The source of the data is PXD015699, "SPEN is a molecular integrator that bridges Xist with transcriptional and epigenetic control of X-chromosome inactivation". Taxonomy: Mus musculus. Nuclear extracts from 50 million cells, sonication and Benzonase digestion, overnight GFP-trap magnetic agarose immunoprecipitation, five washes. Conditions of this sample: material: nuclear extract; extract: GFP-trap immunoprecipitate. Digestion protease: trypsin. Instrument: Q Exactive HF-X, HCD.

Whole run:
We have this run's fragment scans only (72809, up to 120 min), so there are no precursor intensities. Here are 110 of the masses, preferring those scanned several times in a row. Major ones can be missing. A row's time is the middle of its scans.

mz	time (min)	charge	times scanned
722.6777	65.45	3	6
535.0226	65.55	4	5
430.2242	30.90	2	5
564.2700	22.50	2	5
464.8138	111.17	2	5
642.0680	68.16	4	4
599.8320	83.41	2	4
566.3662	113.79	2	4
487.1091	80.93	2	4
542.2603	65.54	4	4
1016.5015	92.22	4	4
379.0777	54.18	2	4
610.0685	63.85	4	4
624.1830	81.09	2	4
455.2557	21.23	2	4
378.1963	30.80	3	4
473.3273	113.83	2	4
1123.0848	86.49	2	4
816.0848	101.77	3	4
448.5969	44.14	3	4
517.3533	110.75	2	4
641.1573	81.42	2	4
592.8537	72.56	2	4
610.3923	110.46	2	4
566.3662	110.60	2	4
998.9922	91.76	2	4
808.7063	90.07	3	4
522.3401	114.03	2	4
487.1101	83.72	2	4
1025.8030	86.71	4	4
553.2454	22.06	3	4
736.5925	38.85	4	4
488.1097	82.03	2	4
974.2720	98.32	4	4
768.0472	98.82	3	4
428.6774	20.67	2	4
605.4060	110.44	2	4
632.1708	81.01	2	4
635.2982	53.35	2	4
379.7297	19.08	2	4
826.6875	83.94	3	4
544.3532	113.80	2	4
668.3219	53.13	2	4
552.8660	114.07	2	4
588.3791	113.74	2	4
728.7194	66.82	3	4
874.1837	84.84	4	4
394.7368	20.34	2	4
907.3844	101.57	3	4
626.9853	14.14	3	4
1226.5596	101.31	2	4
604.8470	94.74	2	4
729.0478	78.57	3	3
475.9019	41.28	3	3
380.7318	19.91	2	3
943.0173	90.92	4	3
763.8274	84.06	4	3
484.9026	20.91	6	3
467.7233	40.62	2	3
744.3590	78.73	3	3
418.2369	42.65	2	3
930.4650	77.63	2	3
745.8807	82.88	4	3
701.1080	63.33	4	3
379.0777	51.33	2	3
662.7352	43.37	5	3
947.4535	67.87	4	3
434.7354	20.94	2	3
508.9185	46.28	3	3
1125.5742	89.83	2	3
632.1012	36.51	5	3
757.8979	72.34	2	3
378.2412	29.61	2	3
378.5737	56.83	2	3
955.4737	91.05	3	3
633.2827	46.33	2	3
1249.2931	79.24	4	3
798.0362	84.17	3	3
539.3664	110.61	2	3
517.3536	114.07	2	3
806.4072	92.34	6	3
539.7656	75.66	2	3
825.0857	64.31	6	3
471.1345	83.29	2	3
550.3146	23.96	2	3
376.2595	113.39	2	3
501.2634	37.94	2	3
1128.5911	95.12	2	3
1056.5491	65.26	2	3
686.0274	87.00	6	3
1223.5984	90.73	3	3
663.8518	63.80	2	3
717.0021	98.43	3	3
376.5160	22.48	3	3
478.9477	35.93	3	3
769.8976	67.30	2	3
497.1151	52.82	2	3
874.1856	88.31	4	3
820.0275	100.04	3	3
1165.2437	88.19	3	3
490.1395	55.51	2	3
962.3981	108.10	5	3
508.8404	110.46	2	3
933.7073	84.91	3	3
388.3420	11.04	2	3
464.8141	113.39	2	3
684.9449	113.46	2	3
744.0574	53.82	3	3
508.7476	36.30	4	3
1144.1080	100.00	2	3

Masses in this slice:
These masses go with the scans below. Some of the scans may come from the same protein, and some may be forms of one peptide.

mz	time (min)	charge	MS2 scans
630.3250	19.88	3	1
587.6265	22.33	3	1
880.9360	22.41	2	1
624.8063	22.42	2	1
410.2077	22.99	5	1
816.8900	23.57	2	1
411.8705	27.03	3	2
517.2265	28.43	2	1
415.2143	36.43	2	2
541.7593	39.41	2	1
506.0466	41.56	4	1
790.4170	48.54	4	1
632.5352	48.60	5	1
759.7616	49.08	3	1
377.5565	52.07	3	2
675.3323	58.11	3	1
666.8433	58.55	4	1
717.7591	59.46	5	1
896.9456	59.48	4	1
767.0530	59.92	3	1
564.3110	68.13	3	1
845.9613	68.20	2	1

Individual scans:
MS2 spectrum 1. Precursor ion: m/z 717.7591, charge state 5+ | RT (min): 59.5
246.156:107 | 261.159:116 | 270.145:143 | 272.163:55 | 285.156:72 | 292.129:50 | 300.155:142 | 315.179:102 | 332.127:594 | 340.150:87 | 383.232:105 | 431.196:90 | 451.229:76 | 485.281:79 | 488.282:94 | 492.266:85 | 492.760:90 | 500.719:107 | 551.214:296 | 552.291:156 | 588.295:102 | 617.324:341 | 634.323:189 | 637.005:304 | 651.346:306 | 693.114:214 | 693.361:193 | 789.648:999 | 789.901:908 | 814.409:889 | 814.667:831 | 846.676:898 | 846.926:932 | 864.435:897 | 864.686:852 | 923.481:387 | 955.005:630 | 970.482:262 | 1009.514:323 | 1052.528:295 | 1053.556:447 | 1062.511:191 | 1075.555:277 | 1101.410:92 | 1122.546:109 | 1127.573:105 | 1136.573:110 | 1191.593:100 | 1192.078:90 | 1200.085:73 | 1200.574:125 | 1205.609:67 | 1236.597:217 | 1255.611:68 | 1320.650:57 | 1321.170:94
Match: MAEVEAWKLQQLEEVRQQEEEQQKEELAR
ID confidence: high
Protein: Targeting protein for Xklp2 (Tpx2, A2APB8)
Peak labels:
y(2) 246.156
b(3) 332.127
b(4) 431.196
y(4) 488.282
y(8)-H2O(2+) 492.266
y(8)-NH3(2+) 492.760
y(5) 617.324
y(22)(3+) 923.481
y(19)(2+) 1200.085
y(20)-NH3(2+) 1255.611

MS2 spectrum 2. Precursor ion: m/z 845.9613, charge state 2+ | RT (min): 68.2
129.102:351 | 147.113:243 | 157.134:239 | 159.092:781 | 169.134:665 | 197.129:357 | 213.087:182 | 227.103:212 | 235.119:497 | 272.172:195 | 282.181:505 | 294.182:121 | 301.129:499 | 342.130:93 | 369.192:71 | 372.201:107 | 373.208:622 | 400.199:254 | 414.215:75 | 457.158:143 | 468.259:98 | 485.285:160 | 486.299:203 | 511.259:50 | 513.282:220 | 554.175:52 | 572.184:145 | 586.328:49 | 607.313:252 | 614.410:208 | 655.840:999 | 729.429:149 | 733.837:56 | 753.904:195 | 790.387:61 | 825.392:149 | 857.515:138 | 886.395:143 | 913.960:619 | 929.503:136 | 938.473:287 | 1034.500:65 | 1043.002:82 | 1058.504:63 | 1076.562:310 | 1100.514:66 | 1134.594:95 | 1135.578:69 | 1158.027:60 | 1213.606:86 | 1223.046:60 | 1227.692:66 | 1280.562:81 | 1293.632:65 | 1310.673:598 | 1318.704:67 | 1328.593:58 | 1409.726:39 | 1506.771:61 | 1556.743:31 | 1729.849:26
Match: ALPVPHFDTINLPEK
ID confidence: very high
Protein: Targeting protein for Xklp2 (Tpx2, A2APB8)
Peak labels:
y(1)-H2O 129.102
y(1) 147.113
a(2) 157.134
b(3) 282.181
int. PVP 294.182
y(3) 373.208
y(4) 486.299
y(10)(2+) 607.313
y(11)(2+) 655.840
y(13)(2+) 753.904
y(8) 929.503
y(9) 1076.562
y(10) 1213.606
y(11)-NH3 1293.632
y(11) 1310.673
b(12) 1318.704
y(12) 1409.726
y(13) 1506.771

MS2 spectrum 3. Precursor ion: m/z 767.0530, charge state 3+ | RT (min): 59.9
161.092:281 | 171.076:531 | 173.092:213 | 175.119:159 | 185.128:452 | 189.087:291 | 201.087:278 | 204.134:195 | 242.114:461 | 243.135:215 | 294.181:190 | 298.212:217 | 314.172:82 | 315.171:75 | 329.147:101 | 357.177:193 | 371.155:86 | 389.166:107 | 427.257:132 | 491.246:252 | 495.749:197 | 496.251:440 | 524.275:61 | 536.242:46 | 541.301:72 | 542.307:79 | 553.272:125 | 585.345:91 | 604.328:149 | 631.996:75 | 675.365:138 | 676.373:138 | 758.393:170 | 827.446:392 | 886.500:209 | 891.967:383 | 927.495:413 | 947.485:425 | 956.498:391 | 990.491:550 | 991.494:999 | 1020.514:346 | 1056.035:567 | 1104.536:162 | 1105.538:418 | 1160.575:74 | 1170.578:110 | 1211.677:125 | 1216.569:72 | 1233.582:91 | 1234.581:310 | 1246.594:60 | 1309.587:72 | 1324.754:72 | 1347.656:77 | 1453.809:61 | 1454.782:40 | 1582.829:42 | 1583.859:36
Match: STAEQEAEELEKLQQYKFK
ID confidence: very high
Protein: Targeting protein for Xklp2 (Tpx2, A2APB8)
Peak labels:
a(2) 161.092
b(2)-H2O 171.076
b(2) 189.087
b(3)-H2O 242.114
y(2) 294.181
int. AEQ 329.147
b(4)-H2O 371.155
b(4) 389.166
y(4) 585.345
y(13)(2+) 827.446
y(14)(2+) 891.967
y(15)-NH3(2+) 947.485
y(16)(2+) 1020.514
y(17)(2+) 1056.035
y(9) 1211.677
y(10) 1324.754
y(11) 1453.809
Likely interfering peptide: LAIENPM[Oxidation]AALSAEGK [z=2] - b(2) 185.128, y(2) 204.134, b(3) 298.212, b(4) 427.257, y(5) 491.246, b(5) 541.301, y(6) 604.328, y(7) 675.365, y(10) 990.491, y(11) 1104.536, y(12) 1233.582

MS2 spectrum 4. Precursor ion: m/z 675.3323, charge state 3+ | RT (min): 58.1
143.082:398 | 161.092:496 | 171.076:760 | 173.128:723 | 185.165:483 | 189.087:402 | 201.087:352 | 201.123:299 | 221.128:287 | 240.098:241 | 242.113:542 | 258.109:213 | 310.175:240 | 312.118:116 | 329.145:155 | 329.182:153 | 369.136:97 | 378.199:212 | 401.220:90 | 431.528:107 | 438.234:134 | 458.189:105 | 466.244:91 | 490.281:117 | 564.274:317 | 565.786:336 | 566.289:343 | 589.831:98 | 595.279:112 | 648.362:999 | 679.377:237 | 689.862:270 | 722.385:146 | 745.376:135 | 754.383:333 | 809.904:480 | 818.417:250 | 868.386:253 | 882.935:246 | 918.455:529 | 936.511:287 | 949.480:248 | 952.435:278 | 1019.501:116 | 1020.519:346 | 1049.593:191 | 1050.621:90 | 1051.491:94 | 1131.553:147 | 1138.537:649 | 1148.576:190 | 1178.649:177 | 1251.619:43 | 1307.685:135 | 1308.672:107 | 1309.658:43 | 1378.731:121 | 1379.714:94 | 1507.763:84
Relative to scan 3, this peptide measures about 275.16 Da lighter. The peaks in common include scan 3's b(2). Moved by the same mass, divided by the ion's charge: scan 3's y(4) to 310.175 (y(2) here), y(9) to 936.511 (y(7) here), y(10) to 1049.593 (y(8) here), y(11) to 1178.649 (y(9) here), y(13)(2+) to 689.862 (y(11)(2+) here).
Match: STAEQEAEELEKLQQYK
ID confidence: very high
Protein: Targeting protein for Xklp2 (Tpx2, A2APB8)
Peak labels:
a(2) 161.092
b(2)-H2O 171.076
b(2) 189.087
int. AE 201.087
int. EQ-H2O 240.098
b(3)-H2O 242.113
int. EQ 258.109
y(2) 310.175
int. AEQ 329.145
y(3) 438.234
int. AEQE 458.189
y(4) 566.289
y(9)(2+) 589.831
y(5) 679.377
y(11)(2+) 689.862
y(12)-H2O(2+) 745.376
y(12)(2+) 754.383
y(13)-NH3(2+) 809.904
y(13)(2+) 818.417
y(14)(2+) 882.935
y(15)(2+) 918.455
y(7) 936.511
y(8) 1049.593
y(9) 1178.649
y(10) 1307.685
y(11) 1378.731
y(12) 1507.763

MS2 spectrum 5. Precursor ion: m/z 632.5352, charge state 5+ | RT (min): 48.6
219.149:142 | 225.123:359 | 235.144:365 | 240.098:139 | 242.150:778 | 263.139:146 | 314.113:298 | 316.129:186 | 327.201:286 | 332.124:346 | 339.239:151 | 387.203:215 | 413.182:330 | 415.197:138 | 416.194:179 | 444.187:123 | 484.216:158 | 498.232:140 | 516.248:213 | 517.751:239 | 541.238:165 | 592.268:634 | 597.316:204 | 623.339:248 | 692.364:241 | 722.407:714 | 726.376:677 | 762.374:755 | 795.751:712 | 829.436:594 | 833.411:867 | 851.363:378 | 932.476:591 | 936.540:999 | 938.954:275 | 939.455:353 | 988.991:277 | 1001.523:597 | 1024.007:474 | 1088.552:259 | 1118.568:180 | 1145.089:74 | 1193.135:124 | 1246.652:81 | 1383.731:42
Match: LQQGFVTPLKAVDNTYHKETEKENLQK
ID confidence: high
Protein: Targeting protein for Xklp2 (Tpx2, A2APB8)
Peak labels:
b(2)-NH3 225.123
b(2) 242.150
int. PLK 339.239
y(11)(2+) 692.364
y(20)(3+) 795.751
y(21)(3+) 829.436
y(15)(2+) 938.954
y(15)(2+) 13C 939.455
y(17)(2+) 1024.007
y(9) 1118.568
y(10) 1246.652
y(11) 1383.731

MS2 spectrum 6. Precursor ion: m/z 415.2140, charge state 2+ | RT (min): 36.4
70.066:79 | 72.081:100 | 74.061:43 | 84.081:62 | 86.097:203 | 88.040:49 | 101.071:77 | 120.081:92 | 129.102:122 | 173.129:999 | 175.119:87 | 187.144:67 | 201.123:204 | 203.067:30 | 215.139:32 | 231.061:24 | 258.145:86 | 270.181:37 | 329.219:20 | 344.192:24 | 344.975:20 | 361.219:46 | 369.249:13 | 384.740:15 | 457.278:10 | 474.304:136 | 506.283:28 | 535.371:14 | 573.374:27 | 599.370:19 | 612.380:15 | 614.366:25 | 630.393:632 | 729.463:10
Match: unknown

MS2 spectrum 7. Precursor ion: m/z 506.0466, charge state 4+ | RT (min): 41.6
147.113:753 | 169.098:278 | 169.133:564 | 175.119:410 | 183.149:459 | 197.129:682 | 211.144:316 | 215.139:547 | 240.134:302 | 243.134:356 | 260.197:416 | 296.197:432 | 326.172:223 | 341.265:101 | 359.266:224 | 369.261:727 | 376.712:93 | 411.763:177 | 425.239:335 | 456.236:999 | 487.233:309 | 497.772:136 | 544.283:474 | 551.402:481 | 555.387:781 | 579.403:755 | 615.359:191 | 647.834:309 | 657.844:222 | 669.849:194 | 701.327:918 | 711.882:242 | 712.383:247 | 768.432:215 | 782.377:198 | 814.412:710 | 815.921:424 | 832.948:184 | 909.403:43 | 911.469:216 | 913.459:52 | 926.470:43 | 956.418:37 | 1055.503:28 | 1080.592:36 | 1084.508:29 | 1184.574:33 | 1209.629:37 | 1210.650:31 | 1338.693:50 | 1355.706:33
Match: IRVPIKDEEEEKPVVIK
ID confidence: very high
Protein: Targeting protein for Xklp2 (Tpx2, A2APB8)
Peak labels:
y(1) 147.113
y(2) 260.197
int. PVV 296.197
a(3) 341.265
y(3) 359.266
b(3) 369.261
b(7)(2+) 411.763
a(5) 551.402
y(5) 555.387
b(5) 579.403
y(11)(2+) 657.844
b(11)(2+) 669.849
b(11) 1338.693

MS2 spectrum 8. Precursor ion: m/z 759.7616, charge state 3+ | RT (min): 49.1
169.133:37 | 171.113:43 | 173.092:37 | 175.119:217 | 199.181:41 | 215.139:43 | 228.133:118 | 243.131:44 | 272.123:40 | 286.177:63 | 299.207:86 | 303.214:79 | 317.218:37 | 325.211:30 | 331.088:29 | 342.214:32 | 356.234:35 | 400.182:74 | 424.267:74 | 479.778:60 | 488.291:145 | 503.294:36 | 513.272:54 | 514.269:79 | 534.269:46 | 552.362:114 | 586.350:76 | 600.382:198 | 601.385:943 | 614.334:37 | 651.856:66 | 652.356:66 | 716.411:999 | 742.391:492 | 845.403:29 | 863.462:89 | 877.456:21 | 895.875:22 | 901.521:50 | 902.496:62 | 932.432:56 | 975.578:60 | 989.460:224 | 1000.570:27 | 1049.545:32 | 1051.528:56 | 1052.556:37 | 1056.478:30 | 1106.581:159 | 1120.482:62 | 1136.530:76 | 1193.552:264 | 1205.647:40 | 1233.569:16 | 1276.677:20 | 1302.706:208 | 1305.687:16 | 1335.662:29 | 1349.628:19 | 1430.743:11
Match: RAPVKPPTQPVGFDLEIEKR
ID confidence: very high
Protein: Targeting protein for Xklp2 (Tpx2, A2APB8)
Peak labels:
y(1) 175.119
y(2) 303.214
b(6)(2+) 325.211
b(4) 424.267
b(9)-NH3(2+) 479.778
b(9)(2+) 488.291
b(5) 552.362
b(11)(2+) 586.350
y(11)(2+) 651.856
y(11)(2+) 13C 652.356
y(15)(2+) 863.462
y(7) 902.496
b(9) 975.578
y(9) 1106.581
y(10) 1205.647
y(11) 1302.706

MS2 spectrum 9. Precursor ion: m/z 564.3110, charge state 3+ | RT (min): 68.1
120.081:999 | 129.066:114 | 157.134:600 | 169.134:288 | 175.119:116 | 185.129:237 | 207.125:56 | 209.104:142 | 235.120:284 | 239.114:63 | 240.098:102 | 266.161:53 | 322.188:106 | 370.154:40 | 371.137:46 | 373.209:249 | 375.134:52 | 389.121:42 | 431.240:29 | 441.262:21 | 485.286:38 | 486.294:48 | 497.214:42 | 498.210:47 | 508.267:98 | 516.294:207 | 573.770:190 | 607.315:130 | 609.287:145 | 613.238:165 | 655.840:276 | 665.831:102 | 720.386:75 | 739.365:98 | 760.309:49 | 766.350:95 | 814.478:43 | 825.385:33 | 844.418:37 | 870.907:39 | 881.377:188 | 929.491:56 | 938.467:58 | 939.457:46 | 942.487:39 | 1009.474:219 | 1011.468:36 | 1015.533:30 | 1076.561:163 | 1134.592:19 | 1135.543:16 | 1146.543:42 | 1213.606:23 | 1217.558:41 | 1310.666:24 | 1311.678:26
The same neutral mass as scan 2, at another charge and at about the same time. Shared peaks include that scan's y(3), y(4), y(8), y(9), y(10), y(10)(2+), y(11) and y(11)(2+).
Match: ALPVPHFDTINLPEK
ID confidence: very high
Protein: Targeting protein for Xklp2 (Tpx2, A2APB8)
Peak labels:
Imm-F 120.081
a(2) 157.134
b(2) 185.129
int. PH-CO 207.125
int. PH 235.120
y(3) 373.209
int. PVPH 431.240
y(4) 486.294
int. PHFD 497.214
y(10)(2+) 607.315
y(11)(2+) 655.840
y(7) 814.478
y(8) 929.491
y(9) 1076.561
y(10) 1213.606
y(11) 1310.666
y(11) 13C 1311.678
Likely interfering peptide: QQMQDFFLAHKDEEWFR [z=4] - y(1) 175.119, y(2) 322.188, y(3) 508.267, y(5) 766.350, y(6) 881.377, y(7) 1009.474

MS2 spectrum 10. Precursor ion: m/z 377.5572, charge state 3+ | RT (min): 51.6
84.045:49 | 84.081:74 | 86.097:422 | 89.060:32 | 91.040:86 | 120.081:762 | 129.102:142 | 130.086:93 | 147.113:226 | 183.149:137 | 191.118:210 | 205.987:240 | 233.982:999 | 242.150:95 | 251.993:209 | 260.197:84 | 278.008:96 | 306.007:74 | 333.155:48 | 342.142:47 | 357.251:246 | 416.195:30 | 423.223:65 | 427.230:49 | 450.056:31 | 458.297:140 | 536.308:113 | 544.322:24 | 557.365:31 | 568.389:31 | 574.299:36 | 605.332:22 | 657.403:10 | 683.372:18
Match: LQQGFVTPLK
ID confidence: very high
Protein: Targeting protein for Xklp2 (Tpx2, A2APB8)
Peak labels:
Imm-Q-NH3 84.045
Imm-K-NH3 84.081
Imm-L/I 86.097
Imm-F 120.081
y(1)-H2O 129.102
y(1)-NH3 130.086
y(1) 147.113
b(2) 242.150
y(2) 260.197
int. QGF 333.155
y(3) 357.251
b(4) 427.230
y(4) 458.297
y(5) 557.365
b(5) 574.299

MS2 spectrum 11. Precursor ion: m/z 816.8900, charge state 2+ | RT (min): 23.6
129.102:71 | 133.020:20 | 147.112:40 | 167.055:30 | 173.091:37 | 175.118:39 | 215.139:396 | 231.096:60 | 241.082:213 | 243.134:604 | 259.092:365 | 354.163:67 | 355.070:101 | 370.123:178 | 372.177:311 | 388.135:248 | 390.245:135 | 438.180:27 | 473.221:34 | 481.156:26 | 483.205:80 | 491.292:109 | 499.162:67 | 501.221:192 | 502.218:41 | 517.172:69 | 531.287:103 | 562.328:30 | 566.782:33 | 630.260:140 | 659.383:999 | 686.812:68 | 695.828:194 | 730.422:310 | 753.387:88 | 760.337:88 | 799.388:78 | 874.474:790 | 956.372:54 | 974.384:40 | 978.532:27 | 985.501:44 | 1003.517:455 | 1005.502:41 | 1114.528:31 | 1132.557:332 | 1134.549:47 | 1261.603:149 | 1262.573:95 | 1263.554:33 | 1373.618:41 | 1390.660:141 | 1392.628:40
Match: LEEEEEGSAPATSRK
ID confidence: very high
Protein: Targeting protein for Xklp2 (Tpx2, A2APB8)
Peak labels:
y(1)-H2O 129.102
y(1) 147.112
int. AT 173.091
a(2) 215.139
int. EE-CO 231.096
int. EE-H2O 241.082
b(2) 243.134
int. EE 259.092
b(3)-H2O 354.163
int. EEE-H2O 370.123
b(3) 372.177
int. EEE 388.135
y(3) 390.245
a(4) 473.221
b(4)-H2O 483.205
y(4) 491.292
b(4) 501.221
y(5) 562.328
y(11)(2+) 566.782
b(5) 630.260
y(6) 659.383
y(13)-H2O(2+) 686.812
y(13)(2+) 695.828
y(7) 730.422
y(14)(2+) 760.337
y(9) 874.474
b(9)-H2O 956.372
b(9) 974.384
y(10)-H2O 985.501
y(10) 1003.517
y(11) 1132.557
y(12) 1261.603
y(13)-NH3 1373.618
y(13) 1390.660

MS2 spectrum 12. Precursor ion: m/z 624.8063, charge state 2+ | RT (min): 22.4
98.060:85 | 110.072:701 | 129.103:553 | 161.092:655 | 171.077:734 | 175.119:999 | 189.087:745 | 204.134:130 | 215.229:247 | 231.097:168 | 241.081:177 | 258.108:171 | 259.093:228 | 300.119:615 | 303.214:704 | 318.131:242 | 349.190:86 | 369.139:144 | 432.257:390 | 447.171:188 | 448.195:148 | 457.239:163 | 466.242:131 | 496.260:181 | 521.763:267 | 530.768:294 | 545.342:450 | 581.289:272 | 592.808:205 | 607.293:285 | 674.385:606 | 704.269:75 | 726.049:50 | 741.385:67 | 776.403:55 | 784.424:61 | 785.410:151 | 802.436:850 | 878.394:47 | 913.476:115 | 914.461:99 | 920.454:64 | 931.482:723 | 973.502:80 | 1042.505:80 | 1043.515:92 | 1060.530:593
Match: STEEQEIEKR
ID confidence: very high
Protein: Targeting protein for Xklp2 (Tpx2, A2APB8)
Peak labels:
a(2) 161.092
b(2)-H2O 171.077
y(1) 175.119
b(2) 189.087
int. TE 231.097
int. EE-H2O 241.081
int. EQ 258.108
int. EE 259.093
b(3)-H2O 300.119
y(2) 303.214
b(3) 318.131
y(3) 432.257
b(4) 447.171
y(7)-H2O(2+) 457.239
y(7)(2+) 466.242
y(8)-H2O(2+) 521.763
y(8)(2+) 530.768
y(4) 545.342
y(9)(2+) 581.289
y(5) 674.385
b(6) 704.269
y(6)-H2O 784.424
y(6)-NH3 785.410
y(6) 802.436
y(7)-H2O 913.476
y(7)-NH3 914.461
y(7) 931.482
y(8)-H2O 1042.505
y(8)-NH3 1043.515
y(8) 1060.530

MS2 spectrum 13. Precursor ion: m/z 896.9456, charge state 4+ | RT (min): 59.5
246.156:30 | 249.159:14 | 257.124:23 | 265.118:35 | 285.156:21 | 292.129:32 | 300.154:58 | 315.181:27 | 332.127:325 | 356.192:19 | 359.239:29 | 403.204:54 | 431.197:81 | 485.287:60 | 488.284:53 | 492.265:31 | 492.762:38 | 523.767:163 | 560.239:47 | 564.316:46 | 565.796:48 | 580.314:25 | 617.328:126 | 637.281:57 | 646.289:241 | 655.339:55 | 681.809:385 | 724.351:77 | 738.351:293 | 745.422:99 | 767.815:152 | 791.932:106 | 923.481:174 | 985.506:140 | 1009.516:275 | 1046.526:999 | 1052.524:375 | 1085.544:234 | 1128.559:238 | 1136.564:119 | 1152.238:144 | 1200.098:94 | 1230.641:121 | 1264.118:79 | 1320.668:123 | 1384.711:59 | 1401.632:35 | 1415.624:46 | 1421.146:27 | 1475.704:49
Same neutral mass as scan 1, at another charge and at about the same time. The peaks in common include scan 1's b(3), b(4), y(2), y(4), y(5), y(19)(2+) and y(22)(3+).
Match: MAEVEAWKLQQLEEVRQQEEEQQKEELAR
ID confidence: very high
Protein: Targeting protein for Xklp2 (Tpx2, A2APB8)
Peak labels:
y(2) 246.156
int. AEV 300.154
b(3) 332.127
y(3) 359.239
a(4) 403.204
b(4) 431.197
y(4) 488.284
y(8)-H2O(2+) 492.265
y(8)-NH3(2+) 492.762
b(5) 560.239
y(9)(2+) 565.796
y(5) 617.328
y(6) 745.422
y(22)(3+) 923.481
y(23)(3+) 985.506
y(19)(2+) 1200.098
y(20)(2+) 1264.118
y(21)(2+) 1320.668
y(22)(2+) 1384.711

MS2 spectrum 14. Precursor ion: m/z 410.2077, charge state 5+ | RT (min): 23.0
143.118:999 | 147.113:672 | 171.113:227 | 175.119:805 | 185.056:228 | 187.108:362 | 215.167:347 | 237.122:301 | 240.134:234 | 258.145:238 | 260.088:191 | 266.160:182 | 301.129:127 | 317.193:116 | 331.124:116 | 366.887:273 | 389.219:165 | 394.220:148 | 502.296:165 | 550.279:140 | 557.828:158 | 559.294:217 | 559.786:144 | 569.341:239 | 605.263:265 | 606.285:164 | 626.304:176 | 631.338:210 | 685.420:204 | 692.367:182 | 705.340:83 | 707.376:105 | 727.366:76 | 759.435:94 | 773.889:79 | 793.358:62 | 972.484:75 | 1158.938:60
Match: AVDNTYHKETEKENLQK
ID confidence: very high
Protein: Targeting protein for Xklp2 (Tpx2, A2APB8)
Peak labels:
a(2) 143.118
y(1) 147.113
b(2) 171.113
a(3) 258.145
int. DNT 331.124
y(4) 502.296
y(9)(2+) 559.786
y(15)(3+) 626.304
y(5) 631.338
y(11)(2+) 692.367
y(6) 759.435
y(12)(2+) 773.889

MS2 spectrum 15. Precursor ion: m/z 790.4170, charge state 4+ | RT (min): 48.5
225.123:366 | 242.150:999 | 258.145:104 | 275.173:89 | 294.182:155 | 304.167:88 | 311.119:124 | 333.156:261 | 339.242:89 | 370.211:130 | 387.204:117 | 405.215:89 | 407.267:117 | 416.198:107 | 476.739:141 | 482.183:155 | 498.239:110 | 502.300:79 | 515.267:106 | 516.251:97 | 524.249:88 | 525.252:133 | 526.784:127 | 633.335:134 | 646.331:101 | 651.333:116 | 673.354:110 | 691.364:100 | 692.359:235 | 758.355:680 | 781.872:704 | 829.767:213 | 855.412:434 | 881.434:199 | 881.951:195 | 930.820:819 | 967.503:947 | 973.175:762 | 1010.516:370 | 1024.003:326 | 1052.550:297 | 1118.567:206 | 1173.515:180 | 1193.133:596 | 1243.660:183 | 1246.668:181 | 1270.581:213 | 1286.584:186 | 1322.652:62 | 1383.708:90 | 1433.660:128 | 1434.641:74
Same neutral mass as scan 5, at another charge and at about the same time. The peaks in common include that scan's b(2), y(9), y(10), y(11), y(11)(2+) and y(17)(2+).
Match: LQQGFVTPLKAVDNTYHKETEKENLQK
ID confidence: high
Protein: Targeting protein for Xklp2 (Tpx2, A2APB8)
Peak labels:
b(2)-NH3 225.123
b(2) 242.150
y(2)-NH3 258.145
y(2) 275.173
int. GFV 304.167
int. QGF 333.156
int. PLK 339.242
b(3) 370.211
int. GFVT 405.215
y(4) 502.300
b(6) 673.354
y(11)(2+) 692.359
y(14)(2+) 881.434
y(25)(3+) 973.175
y(17)(2+) 1024.003
y(9) 1118.567
y(20)(2+) 1193.133
y(21)(2+) 1243.660
y(10) 1246.668
y(11) 1383.708

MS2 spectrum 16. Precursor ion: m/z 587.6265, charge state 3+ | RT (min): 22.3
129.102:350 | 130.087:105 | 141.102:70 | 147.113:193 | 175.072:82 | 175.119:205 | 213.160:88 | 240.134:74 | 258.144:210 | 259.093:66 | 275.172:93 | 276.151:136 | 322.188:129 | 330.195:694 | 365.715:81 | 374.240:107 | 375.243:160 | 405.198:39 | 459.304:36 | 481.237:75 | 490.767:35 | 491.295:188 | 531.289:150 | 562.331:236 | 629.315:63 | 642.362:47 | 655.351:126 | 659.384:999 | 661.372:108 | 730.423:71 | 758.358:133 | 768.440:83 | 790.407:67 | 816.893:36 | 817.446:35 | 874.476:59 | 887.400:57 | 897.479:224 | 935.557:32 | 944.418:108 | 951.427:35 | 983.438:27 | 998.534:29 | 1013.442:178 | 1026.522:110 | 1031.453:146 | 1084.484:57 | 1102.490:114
Relative to scan 11, the neutral mass is about 128.09 Da heavier. Shared peaks include scan 11's y(1), y(4), y(5), y(6), y(7) and y(9). Shifted by that mass: scan 11's b(4) to 629.315 (b(5) here), b(5) to 758.358 (b(6) here), b(9) to 1102.490 (b(10) here).
Match: KLEEEEEGSAPATSRK
ID confidence: very high
Protein: Targeting protein for Xklp2 (Tpx2, A2APB8)
Peak labels:
y(1)-H2O 129.102
y(1)-NH3 130.087
y(1) 147.113
int. APA 240.134
int. EE 259.093
y(6)(2+) 330.195
y(7)(2+) 365.715
y(4) 491.295
y(5) 562.331
b(5) 629.315
y(6)-NH3 642.362
y(6) 659.384
y(7) 730.423
b(6) 758.358
y(15)(2+) 816.893
y(8) 817.446
y(9) 874.476
b(7) 887.400
b(8) 944.418
b(9)-H2O 1013.442
b(9) 1031.453
b(10)-H2O 1084.484
b(10) 1102.490

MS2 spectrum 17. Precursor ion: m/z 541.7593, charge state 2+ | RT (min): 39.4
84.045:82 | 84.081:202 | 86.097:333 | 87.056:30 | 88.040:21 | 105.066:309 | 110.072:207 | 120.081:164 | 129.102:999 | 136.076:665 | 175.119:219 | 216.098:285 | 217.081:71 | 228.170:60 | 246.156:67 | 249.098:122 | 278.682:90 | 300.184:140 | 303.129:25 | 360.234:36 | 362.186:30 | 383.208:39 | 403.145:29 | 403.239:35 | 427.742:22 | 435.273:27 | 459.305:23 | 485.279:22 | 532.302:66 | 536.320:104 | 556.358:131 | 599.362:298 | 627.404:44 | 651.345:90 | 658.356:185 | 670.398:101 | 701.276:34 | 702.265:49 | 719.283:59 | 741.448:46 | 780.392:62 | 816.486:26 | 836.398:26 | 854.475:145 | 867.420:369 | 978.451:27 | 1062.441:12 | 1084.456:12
Match: SQSEDTFLR
ID confidence: very high
Protein: Zinc finger protein 652 (Znf652, Q5DU09)
Peak labels:
Imm-E-H2O 84.045
Imm-L/I 86.097
Imm-D 88.040
Imm-F 120.081
y(1) 175.119
b(2) 216.098
b(3) 303.129
y(3) 435.273
y(4) 536.320
y(5) 651.345
y(6) 780.392
y(7) 867.420
y(8)-NH3 978.451

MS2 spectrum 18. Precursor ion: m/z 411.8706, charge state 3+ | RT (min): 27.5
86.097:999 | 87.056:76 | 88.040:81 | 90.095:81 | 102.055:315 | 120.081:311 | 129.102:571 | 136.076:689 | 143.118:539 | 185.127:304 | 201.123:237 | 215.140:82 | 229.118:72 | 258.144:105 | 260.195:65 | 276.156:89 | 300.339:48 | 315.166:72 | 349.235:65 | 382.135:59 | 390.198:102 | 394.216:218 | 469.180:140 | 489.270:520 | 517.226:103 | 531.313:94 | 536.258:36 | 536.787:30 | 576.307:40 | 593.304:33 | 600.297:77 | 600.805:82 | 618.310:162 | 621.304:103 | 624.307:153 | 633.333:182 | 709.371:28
Match: VGGTSDVEVNEK
ID confidence: very high
Protein: 60 kDa heat shock protein, mitochondrial (Hspd1, P63038)
Peak labels:
Imm-N 87.056
Imm-D 88.040
Imm-E 102.055
a(2) 129.102
y(2)-H2O 258.144
y(2) 276.156
b(4) 315.166
y(3) 390.198
y(4) 489.270
b(6) 517.226
y(5)-H2O 600.297
y(5) 618.310

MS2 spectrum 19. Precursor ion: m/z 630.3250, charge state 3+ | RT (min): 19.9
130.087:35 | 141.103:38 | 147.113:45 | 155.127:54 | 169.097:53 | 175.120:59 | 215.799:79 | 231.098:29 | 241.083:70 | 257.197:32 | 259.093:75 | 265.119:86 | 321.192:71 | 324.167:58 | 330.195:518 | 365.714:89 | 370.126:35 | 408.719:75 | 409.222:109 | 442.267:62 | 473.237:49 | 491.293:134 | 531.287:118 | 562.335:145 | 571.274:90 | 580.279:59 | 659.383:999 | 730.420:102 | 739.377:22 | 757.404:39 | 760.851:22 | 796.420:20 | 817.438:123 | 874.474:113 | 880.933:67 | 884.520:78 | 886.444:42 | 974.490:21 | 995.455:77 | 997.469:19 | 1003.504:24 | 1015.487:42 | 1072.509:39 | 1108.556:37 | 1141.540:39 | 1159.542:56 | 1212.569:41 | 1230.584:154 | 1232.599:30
Compared with scan 16, the neutral mass is about 128.10 Da heavier. Shared peaks include that scan's y(4), y(5), y(6), y(6)(2+), y(7), y(7)(2+), y(8) and y(9). Moved by the same mass: that scan's b(5) to 757.404 (b(6) here), b(6) to 886.444 (b(7) here), b(7) to 1015.487 (b(8) here), b(8) to 1072.509 (b(9) here), b(9) to 1159.542 (b(10) here).
Match: KKLEEEEEGSAPATSRK
ID confidence: very high
Protein: Targeting protein for Xklp2 (Tpx2, A2APB8)
Peak labels:
y(1)-NH3 130.087
int. AP-CO 141.103
y(1) 147.113
int. AP 169.097
int. EE-CO 231.098
int. EE-H2O 241.083
b(2) 257.197
int. EE 259.093
y(6)-H2O(2+) 321.192
y(6)(2+) 330.195
y(7)(2+) 365.714
y(8)(2+) 409.222
y(4) 491.293
y(5) 562.335
b(10)-H2O(2+) 571.274
b(10)(2+) 580.279
y(6) 659.383
y(7) 730.420
b(6) 757.404
y(8) 817.438
y(9) 874.474
y(16)(2+) 880.933
b(7) 886.444
b(8)-H2O 997.469
y(10) 1003.504
b(8) 1015.487
b(9) 1072.509
b(10)-H2O 1141.540
b(10) 1159.542
b(11)-H2O 1212.569
b(11) 1230.584

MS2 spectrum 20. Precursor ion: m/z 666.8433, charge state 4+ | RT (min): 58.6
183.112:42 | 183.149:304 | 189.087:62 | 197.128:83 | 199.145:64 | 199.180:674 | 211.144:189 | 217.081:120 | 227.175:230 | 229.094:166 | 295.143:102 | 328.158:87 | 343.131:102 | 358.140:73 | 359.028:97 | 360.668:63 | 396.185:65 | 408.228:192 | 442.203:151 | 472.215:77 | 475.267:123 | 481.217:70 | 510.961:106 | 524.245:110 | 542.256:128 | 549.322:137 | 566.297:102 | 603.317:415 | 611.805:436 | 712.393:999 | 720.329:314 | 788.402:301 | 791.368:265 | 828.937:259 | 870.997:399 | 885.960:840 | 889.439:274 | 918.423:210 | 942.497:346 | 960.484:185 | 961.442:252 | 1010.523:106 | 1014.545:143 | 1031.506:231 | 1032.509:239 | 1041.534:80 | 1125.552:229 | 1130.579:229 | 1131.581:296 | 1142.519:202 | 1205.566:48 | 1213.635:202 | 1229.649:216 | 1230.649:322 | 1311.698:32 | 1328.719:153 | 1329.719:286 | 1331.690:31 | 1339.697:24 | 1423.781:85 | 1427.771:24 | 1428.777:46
Match: RTFDEAASTYVPIAQQVEAFHKR
ID confidence: high
Protein: Targeting protein for Xklp2 (Tpx2, A2APB8)
Peak labels:
int. AQQ 328.158
b(6)(2+) 360.668
b(7)(2+) 396.185
y(12)(3+) 475.267
b(9)-H2O(2+) 481.217
y(12)(2+) 712.393
b(6) 720.329
b(7) 791.368
b(9)-H2O 961.442
y(8) 1014.545
y(20)(2+) 1130.579
b(10) 1142.519
y(10) 1213.635
y(12) 1423.781

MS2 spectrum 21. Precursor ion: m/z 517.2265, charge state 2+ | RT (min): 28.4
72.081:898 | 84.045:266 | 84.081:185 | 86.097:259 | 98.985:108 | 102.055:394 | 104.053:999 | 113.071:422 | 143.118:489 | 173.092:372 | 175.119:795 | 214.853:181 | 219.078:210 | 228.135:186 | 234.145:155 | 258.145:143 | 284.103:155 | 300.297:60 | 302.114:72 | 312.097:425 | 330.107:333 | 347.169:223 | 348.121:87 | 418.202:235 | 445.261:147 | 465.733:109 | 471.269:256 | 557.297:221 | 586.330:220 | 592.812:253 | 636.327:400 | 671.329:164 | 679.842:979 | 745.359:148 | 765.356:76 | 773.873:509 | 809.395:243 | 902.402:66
Match: unknown

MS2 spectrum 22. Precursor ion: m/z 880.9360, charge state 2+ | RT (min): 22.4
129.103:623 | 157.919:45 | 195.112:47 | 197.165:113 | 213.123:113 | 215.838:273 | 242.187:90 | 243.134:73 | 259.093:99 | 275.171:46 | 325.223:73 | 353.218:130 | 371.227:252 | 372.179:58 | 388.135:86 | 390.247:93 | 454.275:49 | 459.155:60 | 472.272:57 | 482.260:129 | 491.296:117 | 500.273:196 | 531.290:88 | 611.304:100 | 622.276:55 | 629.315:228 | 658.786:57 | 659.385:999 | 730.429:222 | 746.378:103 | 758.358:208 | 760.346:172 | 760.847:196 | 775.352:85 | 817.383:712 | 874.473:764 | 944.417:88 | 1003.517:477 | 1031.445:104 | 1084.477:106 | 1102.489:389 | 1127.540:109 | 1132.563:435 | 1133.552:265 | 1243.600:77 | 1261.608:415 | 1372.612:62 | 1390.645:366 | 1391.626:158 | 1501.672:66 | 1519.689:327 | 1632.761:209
Same neutral mass as scan 16, in a different charge state and at about the same time. Shared peaks include that scan's b(6), b(8), b(9), b(10), y(4), y(6), y(7) and y(9).
Match: KLEEEEEGSAPATSRK
ID confidence: very high
Protein: Targeting protein for Xklp2 (Tpx2, A2APB8)
Peak labels:
y(1)-H2O 129.103
b(2) 242.187
int. LE 243.134
int. EE 259.093
b(3)-H2O 353.218
b(3) 371.227
int. LEE 372.179
int. EEE 388.135
y(3) 390.247
b(4)-H2O 482.260
y(4) 491.296
b(4) 500.273
b(5)-H2O 611.304
b(5) 629.315
y(6) 659.385
y(7) 730.429
b(6) 758.358
y(14)(2+) 760.346
y(14)(2+) 13C 760.847
y(9) 874.473
b(8) 944.417
y(10) 1003.517
b(9) 1031.445
b(10)-H2O 1084.477
b(10) 1102.489
y(11) 1132.563
y(12)-H2O 1243.600
y(12) 1261.608
y(13) 1390.645
y(14)-H2O 1501.672
y(14) 1519.689
y(15) 1632.761

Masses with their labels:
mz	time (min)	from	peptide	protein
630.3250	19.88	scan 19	KKLEEEEEGSAPATSRK	Tpx2
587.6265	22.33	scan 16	KLEEEEEGSAPATSRK	Tpx2
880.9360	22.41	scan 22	KLEEEEEGSAPATSRK	Tpx2
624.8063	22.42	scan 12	STEEQEIEKR	Tpx2
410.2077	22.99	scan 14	AVDNTYHKETEKENLQK	Tpx2
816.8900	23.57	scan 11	LEEEEEGSAPATSRK	Tpx2
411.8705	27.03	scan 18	VGGTSDVEVNEK	Hspd1
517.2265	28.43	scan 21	unlabelled	-
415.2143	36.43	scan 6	unlabelled	-
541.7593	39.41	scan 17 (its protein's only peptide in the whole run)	SQSEDTFLR	Znf652 (rests on one peptide)
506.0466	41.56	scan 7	IRVPIKDEEEEKPVVIK	Tpx2
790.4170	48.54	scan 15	LQQGFVTPLKAVDNTYHKETEKENLQK	Tpx2
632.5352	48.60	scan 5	LQQGFVTPLKAVDNTYHKETEKENLQK	Tpx2
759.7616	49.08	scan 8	RAPVKPPTQPVGFDLEIEKR	Tpx2
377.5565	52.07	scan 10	LQQGFVTPLK	Tpx2
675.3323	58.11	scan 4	STAEQEAEELEKLQQYK	Tpx2
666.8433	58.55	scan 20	RTFDEAASTYVPIAQQVEAFHKR	Tpx2
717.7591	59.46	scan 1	MAEVEAWKLQQLEEVRQQEEEQQKEELAR	Tpx2
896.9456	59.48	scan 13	MAEVEAWKLQQLEEVRQQEEEQQKEELAR	Tpx2
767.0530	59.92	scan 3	STAEQEAEELEKLQQYKFK	Tpx2
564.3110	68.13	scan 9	ALPVPHFDTINLPEK	Tpx2
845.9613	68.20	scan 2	ALPVPHFDTINLPEK	Tpx2

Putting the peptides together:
- Scans 1, 2, 3, 4, 5, 7, 8, 9, 10, 11, 12, 13, 14, 15, 16, 19, 20 and 22: 14 peptides of Targeting protein for Xklp2 (Tpx2, A2APB8). These scans cover residues 66-92, 167-183, 211-220, 317-339, 385-403, 421-440, 495-511, 567-581 and 677-705 of its 745 residues.